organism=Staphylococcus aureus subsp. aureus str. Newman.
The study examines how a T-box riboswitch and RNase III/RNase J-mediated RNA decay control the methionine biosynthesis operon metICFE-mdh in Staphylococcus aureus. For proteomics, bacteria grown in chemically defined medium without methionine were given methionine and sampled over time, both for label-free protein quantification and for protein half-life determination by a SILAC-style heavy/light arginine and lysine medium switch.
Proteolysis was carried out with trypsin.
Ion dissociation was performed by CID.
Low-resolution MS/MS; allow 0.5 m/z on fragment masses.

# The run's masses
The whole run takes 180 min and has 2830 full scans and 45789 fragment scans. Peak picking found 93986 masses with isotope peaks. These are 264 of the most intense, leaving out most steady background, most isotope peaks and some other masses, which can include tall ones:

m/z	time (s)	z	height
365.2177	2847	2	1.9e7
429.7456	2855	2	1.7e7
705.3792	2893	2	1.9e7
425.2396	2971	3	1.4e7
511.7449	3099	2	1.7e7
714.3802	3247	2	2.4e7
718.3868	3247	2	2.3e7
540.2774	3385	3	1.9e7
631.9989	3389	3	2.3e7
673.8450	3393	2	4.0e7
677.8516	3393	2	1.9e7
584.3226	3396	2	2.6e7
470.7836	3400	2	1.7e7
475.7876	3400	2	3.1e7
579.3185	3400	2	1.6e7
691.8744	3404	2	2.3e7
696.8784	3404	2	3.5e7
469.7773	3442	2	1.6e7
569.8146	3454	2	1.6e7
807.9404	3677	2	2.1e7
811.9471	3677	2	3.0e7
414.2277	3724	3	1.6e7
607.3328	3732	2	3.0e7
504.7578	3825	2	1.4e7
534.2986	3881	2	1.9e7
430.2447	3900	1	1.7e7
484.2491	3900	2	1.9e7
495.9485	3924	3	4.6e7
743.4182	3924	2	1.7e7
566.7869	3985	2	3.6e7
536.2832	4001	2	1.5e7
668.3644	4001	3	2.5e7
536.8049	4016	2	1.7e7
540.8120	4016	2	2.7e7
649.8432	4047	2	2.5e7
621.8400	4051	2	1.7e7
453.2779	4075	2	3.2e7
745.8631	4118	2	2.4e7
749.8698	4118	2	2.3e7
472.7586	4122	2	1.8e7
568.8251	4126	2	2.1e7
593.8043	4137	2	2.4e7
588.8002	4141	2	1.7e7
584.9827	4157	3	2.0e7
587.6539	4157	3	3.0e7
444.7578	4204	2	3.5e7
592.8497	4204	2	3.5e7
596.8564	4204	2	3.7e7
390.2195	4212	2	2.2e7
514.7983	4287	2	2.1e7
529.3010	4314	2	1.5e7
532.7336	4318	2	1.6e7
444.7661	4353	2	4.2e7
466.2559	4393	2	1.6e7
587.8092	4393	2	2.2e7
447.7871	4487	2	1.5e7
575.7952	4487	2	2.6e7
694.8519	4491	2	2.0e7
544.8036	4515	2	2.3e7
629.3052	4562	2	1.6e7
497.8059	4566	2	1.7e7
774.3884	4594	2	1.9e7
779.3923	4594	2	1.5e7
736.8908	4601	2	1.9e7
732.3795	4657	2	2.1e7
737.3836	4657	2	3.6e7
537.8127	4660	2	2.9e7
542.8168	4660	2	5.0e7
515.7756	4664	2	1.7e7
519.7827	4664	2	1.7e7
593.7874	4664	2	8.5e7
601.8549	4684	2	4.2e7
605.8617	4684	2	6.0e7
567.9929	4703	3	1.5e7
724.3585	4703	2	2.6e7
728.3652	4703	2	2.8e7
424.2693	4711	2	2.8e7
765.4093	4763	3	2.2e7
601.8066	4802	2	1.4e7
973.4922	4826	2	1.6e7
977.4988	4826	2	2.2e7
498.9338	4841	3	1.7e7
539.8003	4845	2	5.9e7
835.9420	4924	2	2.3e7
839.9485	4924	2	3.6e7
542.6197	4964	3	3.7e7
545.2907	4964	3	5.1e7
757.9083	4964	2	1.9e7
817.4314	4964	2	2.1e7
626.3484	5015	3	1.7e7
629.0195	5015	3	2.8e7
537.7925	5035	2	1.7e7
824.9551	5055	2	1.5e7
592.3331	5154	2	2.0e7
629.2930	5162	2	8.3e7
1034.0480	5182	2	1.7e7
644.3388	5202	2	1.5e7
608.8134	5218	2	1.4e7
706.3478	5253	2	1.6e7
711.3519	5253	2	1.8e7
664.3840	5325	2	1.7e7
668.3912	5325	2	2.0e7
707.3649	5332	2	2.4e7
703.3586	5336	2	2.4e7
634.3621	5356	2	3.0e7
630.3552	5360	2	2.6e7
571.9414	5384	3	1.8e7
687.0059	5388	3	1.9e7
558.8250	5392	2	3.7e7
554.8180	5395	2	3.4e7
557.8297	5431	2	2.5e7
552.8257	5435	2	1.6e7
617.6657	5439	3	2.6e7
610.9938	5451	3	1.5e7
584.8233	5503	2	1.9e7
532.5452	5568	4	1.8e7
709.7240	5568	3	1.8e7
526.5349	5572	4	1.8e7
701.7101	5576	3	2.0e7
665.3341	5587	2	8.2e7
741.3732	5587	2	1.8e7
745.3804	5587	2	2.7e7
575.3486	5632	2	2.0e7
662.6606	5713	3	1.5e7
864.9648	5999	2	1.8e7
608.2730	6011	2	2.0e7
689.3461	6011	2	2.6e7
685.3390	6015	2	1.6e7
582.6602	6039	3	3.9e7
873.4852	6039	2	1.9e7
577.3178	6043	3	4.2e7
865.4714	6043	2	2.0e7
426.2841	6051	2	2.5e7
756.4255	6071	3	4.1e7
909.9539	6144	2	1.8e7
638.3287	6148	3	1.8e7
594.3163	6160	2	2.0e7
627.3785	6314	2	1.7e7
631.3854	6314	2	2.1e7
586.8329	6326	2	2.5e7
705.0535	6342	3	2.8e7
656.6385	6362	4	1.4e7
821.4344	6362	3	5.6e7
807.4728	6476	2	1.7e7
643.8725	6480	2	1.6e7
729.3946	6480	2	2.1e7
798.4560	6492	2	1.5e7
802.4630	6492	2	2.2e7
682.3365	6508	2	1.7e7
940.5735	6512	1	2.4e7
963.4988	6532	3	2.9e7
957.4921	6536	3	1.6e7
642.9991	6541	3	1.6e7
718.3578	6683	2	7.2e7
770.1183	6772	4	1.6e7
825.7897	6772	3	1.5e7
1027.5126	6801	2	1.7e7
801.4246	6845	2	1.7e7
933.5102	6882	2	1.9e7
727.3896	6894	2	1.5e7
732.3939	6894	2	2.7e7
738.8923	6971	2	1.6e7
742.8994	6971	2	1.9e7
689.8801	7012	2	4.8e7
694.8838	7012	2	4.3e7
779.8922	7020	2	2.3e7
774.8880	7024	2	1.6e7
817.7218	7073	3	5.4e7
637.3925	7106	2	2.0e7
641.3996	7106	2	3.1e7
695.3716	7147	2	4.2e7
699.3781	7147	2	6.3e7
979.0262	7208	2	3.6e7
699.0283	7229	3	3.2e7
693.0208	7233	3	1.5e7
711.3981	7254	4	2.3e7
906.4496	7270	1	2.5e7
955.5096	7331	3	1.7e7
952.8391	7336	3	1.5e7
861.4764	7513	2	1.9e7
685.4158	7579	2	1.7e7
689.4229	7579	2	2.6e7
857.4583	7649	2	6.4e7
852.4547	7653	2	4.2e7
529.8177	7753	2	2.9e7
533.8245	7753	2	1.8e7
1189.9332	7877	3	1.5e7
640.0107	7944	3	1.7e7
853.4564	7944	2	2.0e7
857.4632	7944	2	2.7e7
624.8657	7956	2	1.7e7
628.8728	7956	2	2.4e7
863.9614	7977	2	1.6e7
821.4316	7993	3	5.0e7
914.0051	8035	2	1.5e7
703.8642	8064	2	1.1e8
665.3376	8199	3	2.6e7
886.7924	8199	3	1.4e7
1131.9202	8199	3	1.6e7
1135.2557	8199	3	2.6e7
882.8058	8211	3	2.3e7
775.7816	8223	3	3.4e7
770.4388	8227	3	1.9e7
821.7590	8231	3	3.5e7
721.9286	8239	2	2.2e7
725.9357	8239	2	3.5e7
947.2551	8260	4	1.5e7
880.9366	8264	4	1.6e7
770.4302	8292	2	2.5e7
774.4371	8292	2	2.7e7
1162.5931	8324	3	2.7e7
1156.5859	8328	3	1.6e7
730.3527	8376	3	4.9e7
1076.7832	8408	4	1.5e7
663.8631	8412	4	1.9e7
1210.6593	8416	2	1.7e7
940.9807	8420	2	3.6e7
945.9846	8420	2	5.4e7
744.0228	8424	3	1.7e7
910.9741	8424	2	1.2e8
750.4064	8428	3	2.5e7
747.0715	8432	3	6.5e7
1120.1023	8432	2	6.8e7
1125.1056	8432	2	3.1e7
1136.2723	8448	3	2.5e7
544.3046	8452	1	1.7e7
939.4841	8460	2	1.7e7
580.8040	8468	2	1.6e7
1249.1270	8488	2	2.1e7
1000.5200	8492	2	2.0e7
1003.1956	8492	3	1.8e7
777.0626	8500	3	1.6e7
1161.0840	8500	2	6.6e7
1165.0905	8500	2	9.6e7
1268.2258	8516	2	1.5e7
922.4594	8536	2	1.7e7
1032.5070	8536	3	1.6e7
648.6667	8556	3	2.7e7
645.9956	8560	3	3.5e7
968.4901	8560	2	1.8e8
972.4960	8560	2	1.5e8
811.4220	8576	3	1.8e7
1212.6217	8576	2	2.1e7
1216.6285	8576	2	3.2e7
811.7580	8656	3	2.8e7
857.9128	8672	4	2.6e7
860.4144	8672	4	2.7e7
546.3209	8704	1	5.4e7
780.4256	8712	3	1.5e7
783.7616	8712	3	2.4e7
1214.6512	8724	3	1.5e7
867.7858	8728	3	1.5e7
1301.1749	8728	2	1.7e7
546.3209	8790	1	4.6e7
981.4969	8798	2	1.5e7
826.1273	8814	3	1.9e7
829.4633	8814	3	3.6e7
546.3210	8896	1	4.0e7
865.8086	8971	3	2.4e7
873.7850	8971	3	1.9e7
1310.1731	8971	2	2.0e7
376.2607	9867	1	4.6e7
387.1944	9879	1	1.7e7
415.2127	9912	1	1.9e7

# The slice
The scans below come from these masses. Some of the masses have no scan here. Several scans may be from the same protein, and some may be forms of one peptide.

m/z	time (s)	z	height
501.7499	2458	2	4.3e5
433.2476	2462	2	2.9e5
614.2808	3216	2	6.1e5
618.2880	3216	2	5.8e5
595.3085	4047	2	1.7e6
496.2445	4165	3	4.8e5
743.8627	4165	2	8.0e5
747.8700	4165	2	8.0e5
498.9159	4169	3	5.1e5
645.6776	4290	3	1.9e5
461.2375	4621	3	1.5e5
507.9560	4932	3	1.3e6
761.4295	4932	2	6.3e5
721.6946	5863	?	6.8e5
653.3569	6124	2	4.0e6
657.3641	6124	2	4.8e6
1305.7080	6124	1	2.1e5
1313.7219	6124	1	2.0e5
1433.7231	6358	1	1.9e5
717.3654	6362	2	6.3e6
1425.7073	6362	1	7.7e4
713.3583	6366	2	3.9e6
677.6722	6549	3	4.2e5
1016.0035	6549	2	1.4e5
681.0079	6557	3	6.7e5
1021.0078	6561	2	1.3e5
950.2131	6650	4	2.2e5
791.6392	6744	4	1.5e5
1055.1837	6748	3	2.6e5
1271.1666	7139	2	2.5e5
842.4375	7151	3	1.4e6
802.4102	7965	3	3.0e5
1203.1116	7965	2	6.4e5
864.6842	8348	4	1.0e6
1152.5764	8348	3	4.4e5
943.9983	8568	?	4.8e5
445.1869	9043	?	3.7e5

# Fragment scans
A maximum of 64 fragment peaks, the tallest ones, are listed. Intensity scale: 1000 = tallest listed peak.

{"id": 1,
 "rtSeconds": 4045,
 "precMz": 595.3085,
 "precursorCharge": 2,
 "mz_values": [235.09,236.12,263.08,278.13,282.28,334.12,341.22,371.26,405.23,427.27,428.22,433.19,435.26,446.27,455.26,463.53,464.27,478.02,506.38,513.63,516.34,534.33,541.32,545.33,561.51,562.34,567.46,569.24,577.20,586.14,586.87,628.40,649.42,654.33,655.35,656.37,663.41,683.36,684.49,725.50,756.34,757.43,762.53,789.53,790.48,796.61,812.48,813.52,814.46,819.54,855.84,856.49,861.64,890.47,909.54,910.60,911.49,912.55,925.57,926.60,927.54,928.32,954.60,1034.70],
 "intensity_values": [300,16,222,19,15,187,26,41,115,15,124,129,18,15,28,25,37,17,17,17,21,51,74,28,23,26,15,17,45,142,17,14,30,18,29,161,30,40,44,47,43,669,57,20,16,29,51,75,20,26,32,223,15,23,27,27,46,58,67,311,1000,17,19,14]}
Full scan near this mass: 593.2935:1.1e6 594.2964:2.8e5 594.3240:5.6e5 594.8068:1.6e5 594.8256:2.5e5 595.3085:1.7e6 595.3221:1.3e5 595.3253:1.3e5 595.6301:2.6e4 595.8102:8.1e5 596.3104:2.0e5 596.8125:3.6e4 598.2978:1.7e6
Peptide: YVAVTDLGADR(+10)
Reliability: 99%
Fragment matches: a2 at 235.09 | b2 at 263.08 | b3 at 334.12 | y3 at 371.26 | a4 at 405.23 | y4 at 428.22 | b4 at 433.19 | y9²⁺ at 464.27 | b5-H2O at 516.34 | b5 at 534.33 | y5 at 541.32 | precursor-H2O²⁺ at 586.14 | b6 at 649.42 | y6 at 656.37 | y7 at 757.43 | b7 at 762.53 | b8 at 819.54 | y8 at 856.49 | b9 at 890.47 | y9-H2O at 909.54 | y9 at 927.54

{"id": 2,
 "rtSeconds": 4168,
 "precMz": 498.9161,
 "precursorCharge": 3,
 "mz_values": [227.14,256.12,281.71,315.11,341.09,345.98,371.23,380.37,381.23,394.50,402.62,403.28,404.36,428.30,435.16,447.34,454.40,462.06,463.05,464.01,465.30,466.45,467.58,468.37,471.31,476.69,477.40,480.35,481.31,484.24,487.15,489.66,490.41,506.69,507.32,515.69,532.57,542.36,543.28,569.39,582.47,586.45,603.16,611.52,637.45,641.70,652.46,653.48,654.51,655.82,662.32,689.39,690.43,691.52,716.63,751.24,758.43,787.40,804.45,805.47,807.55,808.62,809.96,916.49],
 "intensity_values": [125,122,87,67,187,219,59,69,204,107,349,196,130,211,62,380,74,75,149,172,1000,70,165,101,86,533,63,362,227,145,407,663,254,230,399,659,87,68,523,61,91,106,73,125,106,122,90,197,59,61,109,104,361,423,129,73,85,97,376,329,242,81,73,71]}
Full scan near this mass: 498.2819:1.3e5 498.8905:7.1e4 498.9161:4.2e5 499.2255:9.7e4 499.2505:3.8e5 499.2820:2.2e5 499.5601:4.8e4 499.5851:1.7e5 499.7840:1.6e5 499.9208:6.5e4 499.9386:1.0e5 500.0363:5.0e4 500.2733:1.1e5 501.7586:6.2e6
Peptide: HLTIPENFDGDTK(+8)
Reliability: 99%
Fragment matches: y2 at 256.12 | b5²⁺ at 281.71 | y6²⁺ at 345.98 | y3 at 371.23 | y7²⁺ at 402.62 | y4 at 428.30 | b4-H2O at 447.34 | b4 at 465.30 | b4 13C at 466.45 | b8²⁺ at 476.69 | y9²⁺ at 515.69 | y5 at 543.28 | b11-H2O²⁺ at 611.52 | y6 at 690.43 | b6 at 691.52 | y7-NH3 or b7-H2O at 787.40 | y7 at 804.45 | y8-NH3 at 916.49

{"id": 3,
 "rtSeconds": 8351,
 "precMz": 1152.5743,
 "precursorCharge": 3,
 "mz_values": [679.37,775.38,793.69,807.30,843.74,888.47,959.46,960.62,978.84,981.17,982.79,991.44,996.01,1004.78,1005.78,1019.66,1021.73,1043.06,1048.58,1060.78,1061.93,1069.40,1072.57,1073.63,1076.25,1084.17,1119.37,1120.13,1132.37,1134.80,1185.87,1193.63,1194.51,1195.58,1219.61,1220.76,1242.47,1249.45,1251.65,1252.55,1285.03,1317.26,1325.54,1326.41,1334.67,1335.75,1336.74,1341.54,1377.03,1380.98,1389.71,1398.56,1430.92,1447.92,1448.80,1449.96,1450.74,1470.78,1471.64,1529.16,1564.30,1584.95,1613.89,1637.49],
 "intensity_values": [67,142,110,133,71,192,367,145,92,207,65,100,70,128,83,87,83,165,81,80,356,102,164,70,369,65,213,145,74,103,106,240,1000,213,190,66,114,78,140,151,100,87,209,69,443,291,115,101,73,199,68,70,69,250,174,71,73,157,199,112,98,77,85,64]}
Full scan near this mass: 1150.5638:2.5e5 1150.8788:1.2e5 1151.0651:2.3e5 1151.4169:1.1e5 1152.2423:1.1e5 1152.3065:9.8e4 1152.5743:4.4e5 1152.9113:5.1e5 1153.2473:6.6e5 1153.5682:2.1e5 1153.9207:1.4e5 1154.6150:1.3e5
Peptide: VMVADYQFDPLK(+8)NQITHIDFLAINMSEER(+10)
Reliability: 99%
Fragment matches: b6 at 679.37 | y6 at 775.38 | b7 at 807.30 | y14²⁺ at 843.74 | y7 at 888.47 | y8 at 959.46 | y8 13C at 960.62 | y24³⁺ at 981.17 | b17-H2O²⁺ at 996.01 | y26³⁺ at 1043.06 | b18²⁺ at 1061.93 | b9 at 1069.40 | y9 at 1072.57 | y9 13C at 1073.63 | y27³⁺ at 1076.25 | b19²⁺ at 1119.37 | y20²⁺ at 1194.51 | y10 at 1219.61 | y10 13C at 1220.76 | b21²⁺ at 1249.45 | y21²⁺ or a11 at 1251.65 | b22²⁺ at 1285.03 | y22²⁺ at 1325.54 | y11 at 1334.67 | y11 13C at 1335.75 | b23²⁺ at 1341.54 | b24²⁺ at 1398.56 | y24²⁺ at 1470.78 | y13 at 1584.95

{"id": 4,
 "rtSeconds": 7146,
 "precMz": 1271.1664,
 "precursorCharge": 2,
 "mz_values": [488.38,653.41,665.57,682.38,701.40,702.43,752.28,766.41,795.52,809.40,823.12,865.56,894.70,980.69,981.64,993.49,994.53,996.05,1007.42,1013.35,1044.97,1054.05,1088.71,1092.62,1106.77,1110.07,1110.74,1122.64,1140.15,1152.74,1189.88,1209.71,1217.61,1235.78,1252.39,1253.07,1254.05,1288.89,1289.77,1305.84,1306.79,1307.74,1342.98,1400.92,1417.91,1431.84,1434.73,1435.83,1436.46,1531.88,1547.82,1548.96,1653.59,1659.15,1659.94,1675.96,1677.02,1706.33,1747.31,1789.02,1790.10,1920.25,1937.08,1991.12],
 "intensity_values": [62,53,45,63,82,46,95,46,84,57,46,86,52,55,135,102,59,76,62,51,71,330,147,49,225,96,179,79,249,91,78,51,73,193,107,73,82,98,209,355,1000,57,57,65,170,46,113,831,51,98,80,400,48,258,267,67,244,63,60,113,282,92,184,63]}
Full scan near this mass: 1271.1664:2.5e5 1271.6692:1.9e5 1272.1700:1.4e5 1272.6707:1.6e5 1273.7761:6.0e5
Peptide: YVGDVAFLQIEPVEGELNYNK(+8)K(+8)
Reliability: 99%
Fragment matches: y5-NH3 at 665.57 | y5 at 682.38 | y6 at 795.52 | b8 at 865.56 | y8 at 981.64 | b9 at 993.49 | b9 13C at 994.53 | y18²⁺ at 1054.05 | b10-H2O at 1088.71 | y9-H2O at 1092.62 | b10 at 1106.77 | y9 at 1110.74 | y20²⁺ at 1140.15 | y21²⁺ at 1189.88 | y10 at 1209.71 | b11-H2O at 1217.61 | b11 at 1235.78 | y11-H2O at 1288.89 | y11-NH3 at 1289.77 | y11 at 1306.79 | y11 13C at 1307.74 | y12-H2O at 1417.91 | b13 at 1431.84 | y12 at 1435.83 | y13-NH3 at 1531.88 | y13 at 1548.96 | y14 at 1677.02 | y15 at 1790.10 | y16 at 1937.08 | y17-NH3 at 1991.12

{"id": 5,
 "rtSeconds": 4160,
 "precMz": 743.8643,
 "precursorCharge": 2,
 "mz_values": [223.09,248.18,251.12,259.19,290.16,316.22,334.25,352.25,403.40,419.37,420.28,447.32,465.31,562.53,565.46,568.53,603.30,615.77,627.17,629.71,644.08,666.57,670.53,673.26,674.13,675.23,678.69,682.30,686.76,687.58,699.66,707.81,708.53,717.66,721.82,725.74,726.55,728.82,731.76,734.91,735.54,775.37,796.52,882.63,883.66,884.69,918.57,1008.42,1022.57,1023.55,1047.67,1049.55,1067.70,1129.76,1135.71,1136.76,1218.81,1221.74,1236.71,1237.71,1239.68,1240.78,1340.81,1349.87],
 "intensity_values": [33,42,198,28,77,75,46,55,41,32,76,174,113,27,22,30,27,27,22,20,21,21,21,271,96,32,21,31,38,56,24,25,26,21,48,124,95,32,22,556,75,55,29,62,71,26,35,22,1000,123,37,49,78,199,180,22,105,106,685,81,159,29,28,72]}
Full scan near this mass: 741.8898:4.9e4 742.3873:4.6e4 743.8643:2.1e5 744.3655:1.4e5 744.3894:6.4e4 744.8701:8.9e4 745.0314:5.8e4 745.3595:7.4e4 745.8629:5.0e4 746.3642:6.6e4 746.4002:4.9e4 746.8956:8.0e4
Against scan 2, the neutral mass is about 8.01 Da lighter. The peaks in common include scan 2's b4. Moved by the same mass: scan 2's y2 to 248.18, y4 to 420.28, y6 to 682.30, y7 to 796.52.
Peptide: HLTIPENFDGDTK
Reliability: 99%
Fragment matches: y2 at 248.18 | b2 at 251.12 | b3-H2O at 334.25 | b3 at 352.25 | y4 at 420.28 | b4-H2O at 447.32 | b4 at 465.31 | b5 at 562.53 | y10²⁺ at 568.53 | y6 at 682.30 | precursor-H2O²⁺ at 734.91 | y7 at 796.52 | y9 at 1022.57 | y9 13C at 1023.55 | b9-H2O at 1049.55 | b9 at 1067.70 | y10 at 1135.71 | y10 13C at 1136.76 | y11-H2O at 1218.81 | b11-H2O at 1221.74 | y11 at 1236.71 | y11 13C at 1237.71 | b11 at 1239.68 | b11 13C at 1240.78 | b12 at 1340.81 | y12 at 1349.87

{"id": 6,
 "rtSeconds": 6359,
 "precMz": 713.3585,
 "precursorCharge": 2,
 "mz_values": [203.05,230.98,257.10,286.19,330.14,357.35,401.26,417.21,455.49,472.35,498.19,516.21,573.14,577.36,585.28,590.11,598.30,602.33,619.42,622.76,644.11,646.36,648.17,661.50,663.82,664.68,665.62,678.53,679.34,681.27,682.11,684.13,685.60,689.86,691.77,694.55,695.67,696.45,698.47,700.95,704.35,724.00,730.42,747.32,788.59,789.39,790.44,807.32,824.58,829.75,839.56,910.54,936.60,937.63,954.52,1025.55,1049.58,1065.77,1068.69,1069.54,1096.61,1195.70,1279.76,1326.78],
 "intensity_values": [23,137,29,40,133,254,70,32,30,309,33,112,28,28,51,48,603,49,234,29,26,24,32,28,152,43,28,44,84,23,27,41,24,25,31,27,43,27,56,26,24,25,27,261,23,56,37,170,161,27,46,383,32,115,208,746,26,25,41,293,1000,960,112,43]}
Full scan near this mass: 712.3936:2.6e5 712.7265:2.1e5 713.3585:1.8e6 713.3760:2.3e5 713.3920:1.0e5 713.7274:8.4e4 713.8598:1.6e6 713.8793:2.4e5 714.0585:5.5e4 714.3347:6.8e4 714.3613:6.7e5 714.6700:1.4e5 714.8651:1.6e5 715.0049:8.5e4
Relative to scan 3, the neutral mass is about 2030.00 Da lighter. The peaks in common include scan 3's b6, b7 and b9.
Peptide: VMVADYQFDPLK
Reliability: 99%
Fragment matches: b3 at 330.14 | y3 at 357.35 | b4 at 401.26 | y4 at 472.35 | b5 at 516.21 | y10²⁺ at 598.30 | y5-NH3 at 602.33 | y5 at 619.42 | b6-H2O at 661.50 | y11²⁺ at 663.82 | b6 at 679.34 | y6-NH3 at 730.42 | y6 at 747.32 | b7-H2O at 789.39 | b7 at 807.32 | y7 at 910.54 | b8-H2O at 936.60 | b8 at 954.52 | y8 at 1025.55 | b9 at 1069.54 | y9 at 1096.61 | y10 at 1195.70 | b11 at 1279.76 | y11 at 1326.78

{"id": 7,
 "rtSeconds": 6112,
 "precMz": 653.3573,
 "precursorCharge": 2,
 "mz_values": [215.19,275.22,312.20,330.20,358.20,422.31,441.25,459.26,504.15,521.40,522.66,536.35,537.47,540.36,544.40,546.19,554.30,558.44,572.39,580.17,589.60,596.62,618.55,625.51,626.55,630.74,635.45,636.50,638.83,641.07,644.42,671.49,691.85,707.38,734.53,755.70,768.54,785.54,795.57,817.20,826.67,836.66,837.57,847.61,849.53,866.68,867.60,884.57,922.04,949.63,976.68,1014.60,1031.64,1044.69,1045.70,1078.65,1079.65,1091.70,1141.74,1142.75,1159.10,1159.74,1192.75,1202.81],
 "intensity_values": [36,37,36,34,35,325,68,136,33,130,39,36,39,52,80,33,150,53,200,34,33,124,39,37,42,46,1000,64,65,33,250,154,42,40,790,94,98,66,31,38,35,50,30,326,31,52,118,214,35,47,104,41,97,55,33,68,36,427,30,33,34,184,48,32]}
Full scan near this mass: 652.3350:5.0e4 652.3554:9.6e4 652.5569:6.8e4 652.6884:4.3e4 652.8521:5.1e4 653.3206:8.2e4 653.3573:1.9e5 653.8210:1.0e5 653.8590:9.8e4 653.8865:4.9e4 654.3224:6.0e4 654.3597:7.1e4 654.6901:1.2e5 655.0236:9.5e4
Peptide: LTDELVNVFQK
Reliability: 99%
Fragment matches: b2 at 215.19 | y2 at 275.22 | b3-H2O at 312.20 | b3 at 330.20 | y3 at 422.31 | b4-H2O at 441.25 | b4 at 459.26 | y4 at 521.40 | a5 at 544.40 | b5-H2O at 554.30 | b5 at 572.39 | y5 at 635.45 | y5 13C at 636.50 | precursor-H2O²⁺ at 644.42 | b6 at 671.49 | y6 at 734.53 | b7-NH3 at 768.54 | b7 at 785.54 | y7 at 847.61 | b8-H2O at 866.68 | b8-NH3 at 867.60 | b8 at 884.57 | y8 at 976.68 | b9-NH3 at 1014.60 | b9 at 1031.64 | y9 at 1091.70 | b10-H2O at 1141.74 | b10-NH3 at 1142.75 | b10 at 1159.74 | y10 at 1192.75

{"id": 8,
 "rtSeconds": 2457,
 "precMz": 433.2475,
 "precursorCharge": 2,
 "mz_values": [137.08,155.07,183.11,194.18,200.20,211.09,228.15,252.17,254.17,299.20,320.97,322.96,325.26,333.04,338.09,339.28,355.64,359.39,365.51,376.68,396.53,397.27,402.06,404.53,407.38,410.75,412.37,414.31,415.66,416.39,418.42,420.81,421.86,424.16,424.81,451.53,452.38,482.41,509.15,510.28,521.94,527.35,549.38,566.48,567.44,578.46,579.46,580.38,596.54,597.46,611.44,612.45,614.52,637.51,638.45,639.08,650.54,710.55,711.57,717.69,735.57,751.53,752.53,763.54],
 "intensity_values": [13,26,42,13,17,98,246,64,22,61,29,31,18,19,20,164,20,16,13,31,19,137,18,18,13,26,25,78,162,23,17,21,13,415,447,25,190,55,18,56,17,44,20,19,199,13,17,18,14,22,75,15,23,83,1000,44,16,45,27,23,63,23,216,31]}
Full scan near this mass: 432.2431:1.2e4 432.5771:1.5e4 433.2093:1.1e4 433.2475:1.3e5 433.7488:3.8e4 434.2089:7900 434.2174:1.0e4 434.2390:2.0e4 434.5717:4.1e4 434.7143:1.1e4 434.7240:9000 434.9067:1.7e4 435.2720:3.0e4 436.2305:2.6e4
Peptide: LNADLSPK(+8)
Reliability: 99%
Fragment matches: y1 at 155.07 | b2-NH3 at 211.09 | b2 at 228.15 | y2 at 252.17 | b3 at 299.20 | y3 at 339.28 | b4-NH3 at 397.27 | b4 at 414.31 | precursor-H2O²⁺ at 424.16 | y4 at 452.38 | b5-NH3 at 510.28 | b5 at 527.35 | y5 at 567.44 | b6 at 614.52 | y6 at 638.45 | y7 at 752.53

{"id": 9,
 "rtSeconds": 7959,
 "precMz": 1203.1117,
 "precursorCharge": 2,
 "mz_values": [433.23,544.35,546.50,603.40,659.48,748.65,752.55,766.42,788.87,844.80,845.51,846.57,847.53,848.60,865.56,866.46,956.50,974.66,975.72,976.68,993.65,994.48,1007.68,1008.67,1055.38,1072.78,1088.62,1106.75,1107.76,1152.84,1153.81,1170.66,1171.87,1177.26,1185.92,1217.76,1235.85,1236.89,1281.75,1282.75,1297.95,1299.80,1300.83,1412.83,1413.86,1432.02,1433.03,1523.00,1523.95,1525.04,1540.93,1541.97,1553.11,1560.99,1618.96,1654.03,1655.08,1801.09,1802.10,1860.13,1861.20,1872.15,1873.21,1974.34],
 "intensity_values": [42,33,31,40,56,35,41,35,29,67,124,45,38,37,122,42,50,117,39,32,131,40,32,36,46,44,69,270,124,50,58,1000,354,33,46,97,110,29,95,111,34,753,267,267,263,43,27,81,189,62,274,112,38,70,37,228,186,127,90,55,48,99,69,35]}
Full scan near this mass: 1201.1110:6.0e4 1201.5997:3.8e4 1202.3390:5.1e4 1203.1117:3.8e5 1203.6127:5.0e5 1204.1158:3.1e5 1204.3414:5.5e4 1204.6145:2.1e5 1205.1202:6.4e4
Against scan 4, this peptide measures about 136.11 Da lighter. Recurring here: scan 4's b8, b9, b10, b11 and b13. Moved by the same mass: that scan's y5 to 546.50 (y4 here), y6 to 659.48 (y5 here), y8 to 845.51 (y7 here), y9 to 974.66 (y8 here), y11 to 1170.66 (y10 here).
Peptide: YVGDVAFLQIEPVEGELNYNK(+8)
Reliability: 99%
Fragment matches: y4 at 546.50 | y5 at 659.48 | b7 at 752.55 | y7 at 845.51 | y7 13C at 846.57 | b8 at 865.56 | b8 13C at 866.46 | y8 at 974.66 | b9 at 993.65 | b9 13C at 994.48 | b10-H2O at 1088.62 | b10 at 1106.75 | b10 13C at 1107.76 | y10-H2O at 1152.84 | y10-NH3 at 1153.81 | y10 at 1170.66 | b11-H2O at 1217.76 | b11 at 1235.85 | b11 13C at 1236.89 | y11-H2O at 1281.75 | y11-NH3 at 1282.75 | y11 at 1299.80 | y11 13C at 1300.83 | y12 at 1412.83 | b13 at 1432.02 | b13 13C at 1433.03 | y13-H2O at 1523.00 | y13-NH3 at 1523.95 | y13-NH3 13C at 1525.04 | y13 at 1540.93 | y13 13C at 1541.97 | b14 at 1560.99 | y14 at 1654.03 | y14 13C at 1655.08 | y15 at 1801.09 | y15 13C at 1802.10 | b17 at 1860.13 | b17 13C at 1861.20 | y16 at 1872.15 | y16 13C at 1873.21

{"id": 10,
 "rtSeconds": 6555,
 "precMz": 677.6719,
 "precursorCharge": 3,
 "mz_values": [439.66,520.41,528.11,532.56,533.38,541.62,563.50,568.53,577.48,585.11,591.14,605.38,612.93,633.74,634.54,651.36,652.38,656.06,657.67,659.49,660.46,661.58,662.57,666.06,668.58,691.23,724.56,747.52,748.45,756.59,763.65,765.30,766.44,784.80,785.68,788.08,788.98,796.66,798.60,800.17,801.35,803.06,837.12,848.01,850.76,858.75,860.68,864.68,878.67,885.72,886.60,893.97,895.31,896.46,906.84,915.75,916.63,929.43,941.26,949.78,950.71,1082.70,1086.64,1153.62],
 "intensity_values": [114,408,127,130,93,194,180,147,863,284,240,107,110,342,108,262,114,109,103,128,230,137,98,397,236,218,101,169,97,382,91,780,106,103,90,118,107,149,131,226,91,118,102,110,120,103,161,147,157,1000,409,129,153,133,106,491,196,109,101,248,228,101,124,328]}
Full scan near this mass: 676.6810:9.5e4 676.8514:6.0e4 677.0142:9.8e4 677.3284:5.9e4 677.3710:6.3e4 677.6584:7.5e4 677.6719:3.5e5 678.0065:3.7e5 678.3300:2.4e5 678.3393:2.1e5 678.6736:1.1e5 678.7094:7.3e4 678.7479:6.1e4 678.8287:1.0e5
Peptide: NQITHIDFLAINMSEER
Reliability: 99%
Fragment matches: y4 at 520.41 | b10²⁺ at 577.48 | y10²⁺ at 605.38 | b11²⁺ at 633.74 | y5 at 651.36 | y5 13C at 652.38 | b12²⁺ at 691.23 | y6-H2O or b13-H2O²⁺ at 747.52 | b13²⁺ at 756.59 | y6 at 765.30 | y6 13C at 766.44 | y13²⁺ at 788.08 | b14²⁺ at 800.17 | b15²⁺ at 864.68 | y7 at 878.67 | y15²⁺ at 895.31 | b9 at 1082.70 | b10 at 1153.62

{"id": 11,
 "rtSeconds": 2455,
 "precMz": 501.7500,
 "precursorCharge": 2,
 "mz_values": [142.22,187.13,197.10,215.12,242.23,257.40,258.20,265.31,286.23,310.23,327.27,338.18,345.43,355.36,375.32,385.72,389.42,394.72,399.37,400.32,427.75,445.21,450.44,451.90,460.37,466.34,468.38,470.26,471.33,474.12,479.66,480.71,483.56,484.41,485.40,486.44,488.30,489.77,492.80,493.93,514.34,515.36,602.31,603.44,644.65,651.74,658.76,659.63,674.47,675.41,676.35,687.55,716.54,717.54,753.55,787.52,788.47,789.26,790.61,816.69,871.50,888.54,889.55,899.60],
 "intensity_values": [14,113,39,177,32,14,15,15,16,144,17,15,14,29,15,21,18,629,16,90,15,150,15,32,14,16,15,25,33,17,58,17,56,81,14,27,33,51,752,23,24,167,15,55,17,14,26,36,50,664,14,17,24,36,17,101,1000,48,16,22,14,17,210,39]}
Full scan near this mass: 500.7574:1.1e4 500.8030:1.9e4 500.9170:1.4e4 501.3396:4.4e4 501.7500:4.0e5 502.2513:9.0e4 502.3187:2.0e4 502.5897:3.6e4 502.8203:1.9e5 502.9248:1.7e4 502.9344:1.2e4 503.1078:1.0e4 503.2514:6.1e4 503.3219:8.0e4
Peptide: ITLC(cam)DNTR(+10)
Reliability: 99%
Fragment matches: a2 at 187.13 | b2-H2O at 197.10 | b2 at 215.12 | b3-H2O at 310.23 | y6²⁺ at 394.72 | y3 at 400.32 | y7²⁺ at 445.21 | b4-H2O at 470.26 | b4-NH3 at 471.33 | b4 at 488.30 | precursor-H2O²⁺ at 492.80 | y4 at 515.36 | b5 at 603.44 | y5 at 675.41 | y5 13C at 676.35 | b6 at 717.54 | y6 at 788.47 | y7 at 889.55

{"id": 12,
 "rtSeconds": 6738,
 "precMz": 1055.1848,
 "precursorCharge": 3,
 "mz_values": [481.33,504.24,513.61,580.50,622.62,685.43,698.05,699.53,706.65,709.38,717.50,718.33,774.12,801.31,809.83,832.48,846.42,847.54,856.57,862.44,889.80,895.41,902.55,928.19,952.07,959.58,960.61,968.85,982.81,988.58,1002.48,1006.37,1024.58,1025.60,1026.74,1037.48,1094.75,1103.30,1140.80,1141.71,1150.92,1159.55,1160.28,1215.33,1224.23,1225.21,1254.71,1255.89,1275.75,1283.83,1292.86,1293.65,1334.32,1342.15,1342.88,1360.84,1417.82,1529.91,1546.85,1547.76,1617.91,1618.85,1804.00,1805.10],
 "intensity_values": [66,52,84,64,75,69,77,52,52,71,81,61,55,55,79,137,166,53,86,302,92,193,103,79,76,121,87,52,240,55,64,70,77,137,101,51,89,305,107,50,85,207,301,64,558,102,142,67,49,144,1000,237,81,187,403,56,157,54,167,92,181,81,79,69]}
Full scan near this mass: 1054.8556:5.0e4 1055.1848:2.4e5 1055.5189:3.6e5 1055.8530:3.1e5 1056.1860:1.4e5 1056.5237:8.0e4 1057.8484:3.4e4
Peptide: FAYVVHELSNTVSVAEYNDGK(+8)FEELER(+10)
Reliability: 99%
Fragment matches: b4 at 481.33 | y8²⁺ at 513.61 | b5 at 580.50 | y5 at 685.43 | b6-H2O at 699.53 | y11²⁺ at 709.38 | b6 at 717.50 | y6 at 832.48 | b7 at 846.42 | b7 13C at 847.54 | y22³⁺ at 862.44 | y23³⁺ at 895.41 | y15²⁺ at 902.55 | y24³⁺ at 928.19 | y16²⁺ at 952.07 | b8 at 959.58 | b8 13C at 960.61 | y25³⁺ at 982.81 | y17²⁺ at 1002.48 | y26³⁺ at 1006.37 | y8 at 1025.60 | y8 13C at 1026.74 | y19²⁺ at 1103.30 | y9 at 1140.80 | y9 13C at 1141.71 | y20²⁺ at 1159.55 | y21-H2O²⁺ at 1215.33 | y21²⁺ at 1224.23 | y10 at 1254.71 | y10 13C at 1255.89 | y22-H2O²⁺ at 1283.83 | y22²⁺ at 1292.86 | y23²⁺ at 1342.15 | b12 at 1360.84 | y11 at 1417.82 | b14 or y12 at 1546.85 | b15 or y13 at 1617.91 | y15 at 1804.00 | y15 13C at 1805.10

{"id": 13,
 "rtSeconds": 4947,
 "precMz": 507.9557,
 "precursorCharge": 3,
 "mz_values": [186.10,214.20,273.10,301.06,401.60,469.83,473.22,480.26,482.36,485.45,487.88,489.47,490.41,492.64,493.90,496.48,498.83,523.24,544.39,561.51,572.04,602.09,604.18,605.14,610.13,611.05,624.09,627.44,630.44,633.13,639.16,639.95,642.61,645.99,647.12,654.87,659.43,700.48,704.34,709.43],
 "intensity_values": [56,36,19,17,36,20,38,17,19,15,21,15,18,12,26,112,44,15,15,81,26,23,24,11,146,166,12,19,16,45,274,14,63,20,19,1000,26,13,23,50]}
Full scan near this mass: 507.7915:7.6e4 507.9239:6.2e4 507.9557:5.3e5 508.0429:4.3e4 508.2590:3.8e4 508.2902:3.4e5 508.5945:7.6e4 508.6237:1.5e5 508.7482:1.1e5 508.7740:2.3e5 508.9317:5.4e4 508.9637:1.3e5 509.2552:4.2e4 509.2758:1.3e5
Peptide: NVSVK(+8)VDEVEFIK(+8)
Reliability: 99%
Fragment matches: a2 at 186.10 | b2 at 214.20 | y8²⁺ at 493.90 | y9²⁺ at 561.51 | y10²⁺ at 611.05 | y11-H2O²⁺ at 645.99 | y11²⁺ at 654.87 | y12²⁺ at 704.34

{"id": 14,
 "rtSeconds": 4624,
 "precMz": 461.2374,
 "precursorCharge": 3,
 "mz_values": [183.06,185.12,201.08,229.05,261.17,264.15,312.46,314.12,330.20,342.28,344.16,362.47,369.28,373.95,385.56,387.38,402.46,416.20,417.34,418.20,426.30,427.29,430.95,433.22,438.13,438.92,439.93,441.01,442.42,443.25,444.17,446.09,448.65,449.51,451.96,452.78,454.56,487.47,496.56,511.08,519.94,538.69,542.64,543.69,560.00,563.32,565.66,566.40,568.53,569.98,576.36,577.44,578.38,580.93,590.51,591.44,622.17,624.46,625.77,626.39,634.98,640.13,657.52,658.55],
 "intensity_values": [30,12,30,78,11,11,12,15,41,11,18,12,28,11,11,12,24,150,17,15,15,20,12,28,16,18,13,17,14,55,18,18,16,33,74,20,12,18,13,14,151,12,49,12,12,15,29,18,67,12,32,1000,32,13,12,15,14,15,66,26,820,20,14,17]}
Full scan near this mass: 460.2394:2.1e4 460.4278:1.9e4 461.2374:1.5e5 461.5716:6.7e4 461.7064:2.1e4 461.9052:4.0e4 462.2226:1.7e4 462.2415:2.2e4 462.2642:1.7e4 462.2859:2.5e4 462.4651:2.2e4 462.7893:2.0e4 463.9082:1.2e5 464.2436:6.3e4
Peptide: IDDN(deam)GELHLLNK
Reliability: 90%
Fragment matches: a2 at 201.08 | b2 at 229.05 | y6²⁺ at 369.28 | y9²⁺ at 519.94 | y10²⁺ at 577.44 | y11²⁺ at 634.98

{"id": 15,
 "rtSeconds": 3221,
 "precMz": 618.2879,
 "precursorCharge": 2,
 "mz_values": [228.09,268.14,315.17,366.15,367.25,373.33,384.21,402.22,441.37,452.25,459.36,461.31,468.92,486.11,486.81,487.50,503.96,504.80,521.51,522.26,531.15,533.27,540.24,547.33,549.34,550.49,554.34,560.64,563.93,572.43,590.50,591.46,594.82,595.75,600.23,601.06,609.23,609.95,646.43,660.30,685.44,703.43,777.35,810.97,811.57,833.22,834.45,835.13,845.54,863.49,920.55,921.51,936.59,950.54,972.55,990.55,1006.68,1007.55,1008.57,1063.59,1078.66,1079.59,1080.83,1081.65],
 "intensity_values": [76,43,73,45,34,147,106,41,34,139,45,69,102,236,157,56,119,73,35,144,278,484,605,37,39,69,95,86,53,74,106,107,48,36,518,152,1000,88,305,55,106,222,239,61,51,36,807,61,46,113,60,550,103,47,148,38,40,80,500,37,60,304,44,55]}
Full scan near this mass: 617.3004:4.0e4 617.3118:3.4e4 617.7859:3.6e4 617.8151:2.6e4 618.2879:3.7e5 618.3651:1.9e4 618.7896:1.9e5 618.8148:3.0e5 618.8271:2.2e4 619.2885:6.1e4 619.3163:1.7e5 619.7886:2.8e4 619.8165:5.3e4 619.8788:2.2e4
Peptide: GVASSGMIC(cam)SMK(+8)
Reliability: 99%
Fragment matches: b3 at 228.09 | b4 at 315.17 | y3 at 373.33 | b5-H2O at 384.21 | b5 at 402.22 | b6-H2O at 441.37 | b6 at 459.36 | y8²⁺ at 461.31 | y4 at 533.27 | y10²⁺ at 540.24 | b7-H2O at 572.43 | precursor-H2O²⁺ at 609.23 | y5 at 646.43 | b8-H2O at 685.44 | b8 at 703.43 | y6 at 777.35 | y7 at 834.45 | b9-H2O at 845.54 | b9 at 863.49 | y8 at 921.51 | b10 at 950.54 | y9-H2O at 990.55 | y9 at 1008.57 | b11-H2O at 1063.59 | y10 at 1079.59 | b11 at 1081.65

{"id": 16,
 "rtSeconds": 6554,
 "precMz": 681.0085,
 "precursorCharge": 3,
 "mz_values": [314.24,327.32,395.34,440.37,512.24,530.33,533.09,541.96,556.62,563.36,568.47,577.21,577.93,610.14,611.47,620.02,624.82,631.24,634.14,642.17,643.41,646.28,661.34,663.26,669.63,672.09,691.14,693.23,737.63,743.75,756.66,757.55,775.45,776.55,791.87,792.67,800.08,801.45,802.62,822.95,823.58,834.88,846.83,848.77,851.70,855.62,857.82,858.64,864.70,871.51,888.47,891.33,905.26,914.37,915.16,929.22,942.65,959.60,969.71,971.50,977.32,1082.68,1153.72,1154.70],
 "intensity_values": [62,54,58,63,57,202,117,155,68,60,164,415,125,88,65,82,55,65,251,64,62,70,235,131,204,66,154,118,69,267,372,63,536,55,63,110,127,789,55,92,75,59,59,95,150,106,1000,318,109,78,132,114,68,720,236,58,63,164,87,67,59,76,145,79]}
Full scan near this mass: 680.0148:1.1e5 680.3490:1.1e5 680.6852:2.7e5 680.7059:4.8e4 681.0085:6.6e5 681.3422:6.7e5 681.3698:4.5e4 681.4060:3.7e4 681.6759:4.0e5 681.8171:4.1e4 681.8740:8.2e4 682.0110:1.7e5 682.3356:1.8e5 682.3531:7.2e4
Against scan 10, this peptide measures about 10.01 Da heavier. Recurring here: scan 10's b9, b10, b10²⁺, b11²⁺, b12²⁺, b13²⁺, b14²⁺ and b15²⁺. Shifted by that mass: scan 10's y4 to 530.33, y5 to 661.34, y6 to 775.45, y7 to 888.47.
Peptide: NQITHIDFLAINMSEER(+10)
Reliability: 99%
Fragment matches: y2 at 314.24 | b4-NH3 at 440.37 | y4-H2O at 512.24 | y4 at 530.33 | b9-H2O²⁺ at 533.09 | b9²⁺ at 541.96 | b10-H2O²⁺ at 568.47 | b10²⁺ at 577.21 | b11²⁺ at 634.14 | y5 at 661.34 | b12²⁺ at 691.14 | b13²⁺ at 756.66 | y6 at 775.45 | y6 13C at 776.55 | b14²⁺ at 800.08 | b15-H2O²⁺ at 855.62 | b15²⁺ at 864.70 | y7-NH3 at 871.51 | y7 at 888.47 | b16²⁺ at 929.22 | y8 at 959.60 | b8 at 969.71 | b9 at 1082.68 | b10 at 1153.72 | b10 13C at 1154.70

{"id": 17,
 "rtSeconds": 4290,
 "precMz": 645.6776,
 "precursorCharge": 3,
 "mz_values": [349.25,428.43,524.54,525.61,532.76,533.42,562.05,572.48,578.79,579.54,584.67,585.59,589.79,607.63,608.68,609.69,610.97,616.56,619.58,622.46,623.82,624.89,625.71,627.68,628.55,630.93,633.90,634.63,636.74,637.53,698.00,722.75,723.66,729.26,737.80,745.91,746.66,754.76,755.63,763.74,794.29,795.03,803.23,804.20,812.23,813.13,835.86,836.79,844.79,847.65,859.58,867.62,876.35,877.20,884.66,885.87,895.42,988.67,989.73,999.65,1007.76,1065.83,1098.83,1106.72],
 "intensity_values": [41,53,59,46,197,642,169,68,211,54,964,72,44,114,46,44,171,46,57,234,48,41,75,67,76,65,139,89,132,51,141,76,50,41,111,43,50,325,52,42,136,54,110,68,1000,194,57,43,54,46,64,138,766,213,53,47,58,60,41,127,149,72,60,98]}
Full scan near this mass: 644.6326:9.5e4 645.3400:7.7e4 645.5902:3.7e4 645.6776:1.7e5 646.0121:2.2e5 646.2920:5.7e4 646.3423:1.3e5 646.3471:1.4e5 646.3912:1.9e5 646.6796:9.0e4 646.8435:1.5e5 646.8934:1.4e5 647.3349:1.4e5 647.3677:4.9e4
Peptide: ALKDNGVDREDLFITTK
Reliability: 99%
Fragment matches: y3 at 349.25 | b4 at 428.43 | y9²⁺ at 562.05 | y15³⁺ at 584.67 | b11²⁺ at 607.63 | b13²⁺ at 737.80 | y13²⁺ at 754.76 | b14²⁺ at 794.29 | y14²⁺ at 812.23 | y15²⁺ at 876.35

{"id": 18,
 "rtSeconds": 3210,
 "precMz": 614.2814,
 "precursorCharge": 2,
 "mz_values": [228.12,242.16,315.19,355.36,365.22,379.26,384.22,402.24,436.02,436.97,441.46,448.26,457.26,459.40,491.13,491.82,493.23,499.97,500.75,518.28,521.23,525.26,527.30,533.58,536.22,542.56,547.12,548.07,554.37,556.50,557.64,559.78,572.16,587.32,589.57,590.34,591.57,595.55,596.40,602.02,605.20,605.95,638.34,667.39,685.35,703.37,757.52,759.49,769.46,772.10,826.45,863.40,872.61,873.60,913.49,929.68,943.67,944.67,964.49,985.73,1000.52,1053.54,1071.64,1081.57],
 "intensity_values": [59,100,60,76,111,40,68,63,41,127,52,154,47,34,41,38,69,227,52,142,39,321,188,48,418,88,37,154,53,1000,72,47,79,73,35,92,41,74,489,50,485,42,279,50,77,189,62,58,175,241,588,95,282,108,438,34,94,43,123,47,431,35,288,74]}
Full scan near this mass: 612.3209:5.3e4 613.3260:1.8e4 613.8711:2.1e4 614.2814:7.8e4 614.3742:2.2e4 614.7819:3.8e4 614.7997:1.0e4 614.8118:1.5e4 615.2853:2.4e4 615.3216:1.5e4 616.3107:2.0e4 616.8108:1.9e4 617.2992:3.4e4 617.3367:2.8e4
Relative to scan 15, this peptide measures about 8.01 Da lighter. The peaks in common include scan 15's b3, b4, b5, b6, b8, b9 and b11. Moved by the same mass: that scan's y3 to 365.22, y4 to 525.26, y5 to 638.34, y6 to 769.46, y7 to 826.45.
Peptide: GVASSGMIC(cam)SMK
Reliability: 99%
Fragment matches: b3 at 228.12 | b4 at 315.19 | y3 at 365.22 | b5-H2O at 384.22 | b5 at 402.24 | y8-H2O²⁺ at 448.26 | y8²⁺ at 457.26 | b6 at 459.40 | y4 at 525.26 | y10-H2O²⁺ at 527.30 | y10²⁺ at 536.22 | b7 at 590.34 | precursor-H2O²⁺ at 605.20 | y5 at 638.34 | b8-H2O at 685.35 | b8 at 703.37 | y6 at 769.46 | y7 at 826.45 | b9 at 863.40 | y8 at 913.49 | y9 at 1000.52 | y10 at 1071.64 | b11 at 1081.57

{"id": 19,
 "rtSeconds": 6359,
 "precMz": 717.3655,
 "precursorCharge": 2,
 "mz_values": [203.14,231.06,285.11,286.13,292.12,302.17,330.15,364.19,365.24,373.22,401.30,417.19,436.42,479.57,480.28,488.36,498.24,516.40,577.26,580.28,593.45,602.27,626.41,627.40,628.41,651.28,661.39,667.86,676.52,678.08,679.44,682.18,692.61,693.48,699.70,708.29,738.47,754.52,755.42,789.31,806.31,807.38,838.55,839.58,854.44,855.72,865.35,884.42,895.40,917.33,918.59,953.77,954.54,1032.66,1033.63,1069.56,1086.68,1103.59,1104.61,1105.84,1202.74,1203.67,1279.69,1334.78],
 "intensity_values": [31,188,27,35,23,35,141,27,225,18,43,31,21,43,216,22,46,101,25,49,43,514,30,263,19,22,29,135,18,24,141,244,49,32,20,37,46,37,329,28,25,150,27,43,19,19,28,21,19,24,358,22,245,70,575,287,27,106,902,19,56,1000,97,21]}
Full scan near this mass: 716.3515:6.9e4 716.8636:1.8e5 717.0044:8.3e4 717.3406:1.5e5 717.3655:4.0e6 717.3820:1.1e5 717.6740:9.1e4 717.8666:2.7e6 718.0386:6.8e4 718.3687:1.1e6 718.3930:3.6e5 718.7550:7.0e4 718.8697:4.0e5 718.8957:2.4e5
Against scan 6, the neutral mass is about 8.01 Da heavier. Shared peaks include scan 6's b3, b4, b5, b6, b7, b8, b9 and b11. Moved by the same mass: that scan's y3 to 365.24, y4 to 480.28, y5 to 627.40, y6 to 755.42, y7 to 918.59.
Peptide: VMVADYQFDPLK(+8)
Reliability: 99%
Fragment matches: a2 at 203.14 | b2 at 231.06 | a3 at 302.17 | b3 at 330.15 | y3 at 365.24 | b4 at 401.30 | y4 at 480.28 | a5 at 488.36 | b5-H2O at 498.24 | b5 at 516.40 | y10²⁺ at 602.27 | y5 at 627.40 | y5 13C at 628.41 | a6 at 651.28 | b6-H2O at 661.39 | y11²⁺ at 667.86 | b6 at 679.44 | y6-NH3 at 738.47 | y6 at 755.42 | b7-H2O at 789.31 | b7 at 807.38 | y7 at 918.59 | b8 at 954.54 | y8 at 1033.63 | b9 at 1069.56 | y9-H2O at 1086.68 | y9 at 1104.61 | y10 at 1203.67 | b11 at 1279.69 | y11 at 1334.78

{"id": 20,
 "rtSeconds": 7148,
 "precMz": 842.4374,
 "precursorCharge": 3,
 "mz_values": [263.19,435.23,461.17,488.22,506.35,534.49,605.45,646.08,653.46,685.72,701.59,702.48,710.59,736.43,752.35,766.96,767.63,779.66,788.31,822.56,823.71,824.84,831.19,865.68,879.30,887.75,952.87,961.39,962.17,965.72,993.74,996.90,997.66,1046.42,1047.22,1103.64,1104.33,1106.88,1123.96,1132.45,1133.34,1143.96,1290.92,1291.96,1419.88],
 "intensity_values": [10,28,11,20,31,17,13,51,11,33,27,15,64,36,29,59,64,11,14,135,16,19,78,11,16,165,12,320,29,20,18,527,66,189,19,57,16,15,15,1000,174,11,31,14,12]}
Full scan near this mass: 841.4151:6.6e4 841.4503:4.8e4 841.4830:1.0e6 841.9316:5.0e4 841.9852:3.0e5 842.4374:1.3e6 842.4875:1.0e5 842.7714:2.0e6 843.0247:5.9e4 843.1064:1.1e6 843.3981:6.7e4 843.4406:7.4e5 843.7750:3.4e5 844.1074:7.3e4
Against scan 4, this peptide measures about 16.03 Da lighter. Moved by the same mass, divided by the ion's charge: that scan's y8 to 965.72, y11 to 1290.92, y12 to 1419.88, y18²⁺ to 1046.42, y20²⁺ to 1132.45.
Peptide: YVGDVAFLQIEPVEGELNYNKK
Reliability: 99%
Fragment matches: b4 at 435.23 | y11²⁺ at 646.08 | y12-H2O²⁺ at 701.59 | y12²⁺ at 710.59 | y19³⁺ at 736.43 | b7 at 752.35 | y13²⁺ at 766.96 | y14²⁺ at 831.19 | y15²⁺ at 887.75 | y16²⁺ at 961.39 | y8 at 965.72 | y17²⁺ at 996.90 | y18²⁺ at 1046.42 | y19²⁺ at 1103.64 | y20²⁺ at 1132.45 | y11 at 1290.92 | y11 13C at 1291.96 | y12 at 1419.88

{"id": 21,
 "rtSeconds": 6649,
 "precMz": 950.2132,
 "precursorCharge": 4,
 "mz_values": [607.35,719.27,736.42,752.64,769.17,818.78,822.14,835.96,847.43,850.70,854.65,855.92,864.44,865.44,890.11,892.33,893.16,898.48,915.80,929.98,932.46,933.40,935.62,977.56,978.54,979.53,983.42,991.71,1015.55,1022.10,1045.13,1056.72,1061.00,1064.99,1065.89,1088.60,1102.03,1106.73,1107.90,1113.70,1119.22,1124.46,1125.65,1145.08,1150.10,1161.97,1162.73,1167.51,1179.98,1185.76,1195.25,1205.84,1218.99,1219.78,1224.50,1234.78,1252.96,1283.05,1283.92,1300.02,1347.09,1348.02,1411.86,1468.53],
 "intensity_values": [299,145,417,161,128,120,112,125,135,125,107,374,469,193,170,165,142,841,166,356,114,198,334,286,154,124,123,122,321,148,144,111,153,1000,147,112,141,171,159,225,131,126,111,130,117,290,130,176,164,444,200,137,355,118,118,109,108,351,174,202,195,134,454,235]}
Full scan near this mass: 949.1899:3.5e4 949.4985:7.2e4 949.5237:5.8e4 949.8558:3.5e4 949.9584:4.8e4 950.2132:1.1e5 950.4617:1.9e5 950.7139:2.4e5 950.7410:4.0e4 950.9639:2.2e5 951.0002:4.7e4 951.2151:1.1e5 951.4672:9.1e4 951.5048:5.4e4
Peptide: LMAQSSIK(+8)PMVNQIEVHPYFNQQELQEFC(cam)DR(+10)
Reliability: 90%
Fragment matches: y4 at 607.35 | y5 at 736.42 | y6-NH3 at 847.43 | b22³⁺ at 855.92 | y6 at 864.44 | y6 13C at 865.44 | b23³⁺ at 898.48 | y7 at 977.56 | y7 13C at 978.54 | b27³⁺ at 1064.99 | y8 at 1106.73 | b20²⁺ or y28³⁺ at 1161.97 | b21²⁺ at 1218.99 | y9 at 1234.78 | b22²⁺ at 1283.05 | b23²⁺ at 1347.09

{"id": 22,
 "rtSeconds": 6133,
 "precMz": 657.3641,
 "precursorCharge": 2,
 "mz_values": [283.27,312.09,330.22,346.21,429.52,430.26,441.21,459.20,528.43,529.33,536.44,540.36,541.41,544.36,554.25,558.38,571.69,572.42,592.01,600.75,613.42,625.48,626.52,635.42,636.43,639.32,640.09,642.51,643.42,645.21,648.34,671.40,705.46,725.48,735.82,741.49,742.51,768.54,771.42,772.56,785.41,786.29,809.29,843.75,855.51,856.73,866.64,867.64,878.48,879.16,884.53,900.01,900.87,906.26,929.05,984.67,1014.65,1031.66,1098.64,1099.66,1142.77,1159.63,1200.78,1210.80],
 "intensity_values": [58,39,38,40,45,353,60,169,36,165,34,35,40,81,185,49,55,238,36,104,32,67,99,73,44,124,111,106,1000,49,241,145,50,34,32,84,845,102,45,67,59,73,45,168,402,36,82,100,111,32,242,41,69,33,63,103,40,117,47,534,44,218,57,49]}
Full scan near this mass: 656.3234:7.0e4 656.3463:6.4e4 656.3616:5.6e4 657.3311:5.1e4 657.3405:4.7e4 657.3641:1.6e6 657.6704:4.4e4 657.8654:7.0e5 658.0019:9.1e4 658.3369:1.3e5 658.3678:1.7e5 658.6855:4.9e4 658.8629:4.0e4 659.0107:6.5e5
Against scan 7, this peptide measures about 8.01 Da heavier. Shared peaks include that scan's b3, b4, b5, b6, b7, b8, b9 and b10. Moved by the same mass: scan 7's y2 to 283.27, y3 to 430.26, y4 to 529.33, y5 to 643.42, y6 to 742.51.
Peptide: LTDELVNVFQK(+8)
Reliability: 99%
Fragment matches: y2 at 283.27 | b3 at 330.22 | y3 at 430.26 | b4-H2O at 441.21 | b4 at 459.20 | y4 at 529.33 | a5 at 544.36 | b5-H2O at 554.25 | b5 at 572.42 | y10²⁺ at 600.75 | y5 at 643.42 | precursor-H2O²⁺ at 648.34 | b6 at 671.40 | y6-NH3 at 725.48 | y6 at 742.51 | b7 at 785.41 | y7 at 855.51 | b8 at 884.53 | y8 at 984.67 | b9-NH3 at 1014.65 | b9 at 1031.66 | y9 at 1099.66 | b10 at 1159.63 | y10 at 1200.78

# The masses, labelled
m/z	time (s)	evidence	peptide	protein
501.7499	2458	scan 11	ITLC(cam)DNTR(+10)	SAV1921
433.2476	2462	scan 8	LNADLSPK(+8)	Uncharacterized protein (A0A0H3KDC8)
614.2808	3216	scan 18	GVASSGMIC(cam)SMK	Uncharacterized protein (A0A0H3KDC8)
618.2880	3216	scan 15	GVASSGMIC(cam)SMK(+8)	Uncharacterized protein (A0A0H3KDC8)
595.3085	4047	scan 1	YVAVTDLGADR(+10)	SAV1921
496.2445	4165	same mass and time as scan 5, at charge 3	HLTIPENFDGDTK	SAV1921
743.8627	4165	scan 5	HLTIPENFDGDTK	SAV1921
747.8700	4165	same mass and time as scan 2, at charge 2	HLTIPENFDGDTK(+8)	SAV1921
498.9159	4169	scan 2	HLTIPENFDGDTK(+8)	SAV1921
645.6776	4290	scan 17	ALKDNGVDREDLFITTK	Aldo/keto reductase family protein (A0A0H3K7I4)
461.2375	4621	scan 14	IDDN(deam)GELHLLNK	SAV1921
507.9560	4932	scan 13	NVSVK(+8)VDEVEFIK(+8)	rplY
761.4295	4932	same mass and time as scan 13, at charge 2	NVSVK(+8)VDEVEFIK(+8)	rplY
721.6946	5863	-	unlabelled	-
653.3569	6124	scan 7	LTDELVNVFQK	Uncharacterized protein (A0A0H3KDC8)
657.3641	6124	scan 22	LTDELVNVFQK(+8)	Uncharacterized protein (A0A0H3KDC8)
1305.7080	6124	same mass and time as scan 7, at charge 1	LTDELVNVFQK	Uncharacterized protein (A0A0H3KDC8)
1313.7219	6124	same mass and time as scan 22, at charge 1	LTDELVNVFQK(+8)	Uncharacterized protein (A0A0H3KDC8)
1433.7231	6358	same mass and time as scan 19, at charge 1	VMVADYQFDPLK(+8)	rplY
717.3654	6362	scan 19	VMVADYQFDPLK(+8)	rplY
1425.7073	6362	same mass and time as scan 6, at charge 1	VMVADYQFDPLK	rplY
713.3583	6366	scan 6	VMVADYQFDPLK	rplY
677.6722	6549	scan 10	NQITHIDFLAINMSEER	rplY
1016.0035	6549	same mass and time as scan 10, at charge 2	NQITHIDFLAINMSEER	rplY
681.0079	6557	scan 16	NQITHIDFLAINMSEER(+10)	rplY
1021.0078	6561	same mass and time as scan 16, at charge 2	NQITHIDFLAINMSEER(+10)	rplY
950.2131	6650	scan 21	LMAQSSIK(+8)PMVNQIEVHPYFNQQELQEFC(cam)DR(+10)	Aldo/keto reductase family protein (A0A0H3K7I4)
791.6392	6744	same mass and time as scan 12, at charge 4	FAYVVHELSNTVSVAEYNDGK(+8)FEELER(+10)	SAV1921
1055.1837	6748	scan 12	FAYVVHELSNTVSVAEYNDGK(+8)FEELER(+10)	SAV1921
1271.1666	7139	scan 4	YVGDVAFLQIEPVEGELNYNK(+8)K(+8)	Uncharacterized protein (A0A0H3KDC8)
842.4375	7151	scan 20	YVGDVAFLQIEPVEGELNYNKK	Uncharacterized protein (A0A0H3KDC8)
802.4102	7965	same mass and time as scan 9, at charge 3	YVGDVAFLQIEPVEGELNYNK(+8)	Uncharacterized protein (A0A0H3KDC8)
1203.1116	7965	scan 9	YVGDVAFLQIEPVEGELNYNK(+8)	Uncharacterized protein (A0A0H3KDC8)
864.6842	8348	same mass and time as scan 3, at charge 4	VMVADYQFDPLK(+8)NQITHIDFLAINMSEER(+10)	rplY
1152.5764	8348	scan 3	VMVADYQFDPLK(+8)NQITHIDFLAINMSEER(+10)	rplY
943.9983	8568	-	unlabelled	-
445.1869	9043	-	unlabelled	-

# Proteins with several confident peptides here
- Scans 1, 2, 5, 11, 12 and 14: 5 peptides of Uncharacterized protein SAV1921 (SAV1921, Q99SW6). These scans cover residues 68-79, 157-167, 203-242 and 325-332 of its 342 residues.
- Scans 3, 6, 10, 13, 16 and 19: 4 peptides of Large ribosomal subunit protein bL25 (rplY, Q99WA2). These scans cover residues 38-50 and 72-100 of its 217 residues.
- Scans 4, 7, 8, 9, 15, 18, 20 and 22: 5 peptides of Uncharacterized protein (NWMN_1635, A0A0H3KDC8). These scans cover residues 9-30, 64-74, 85-92 and 159-170 of its 198 residues.
- Scans 17 and 21: 2 peptides of Aldo/keto reductase family protein (NWMN_0672, A0A0H3K7I4). These scans cover residues 59-75 and 149-179 of its 279 residues.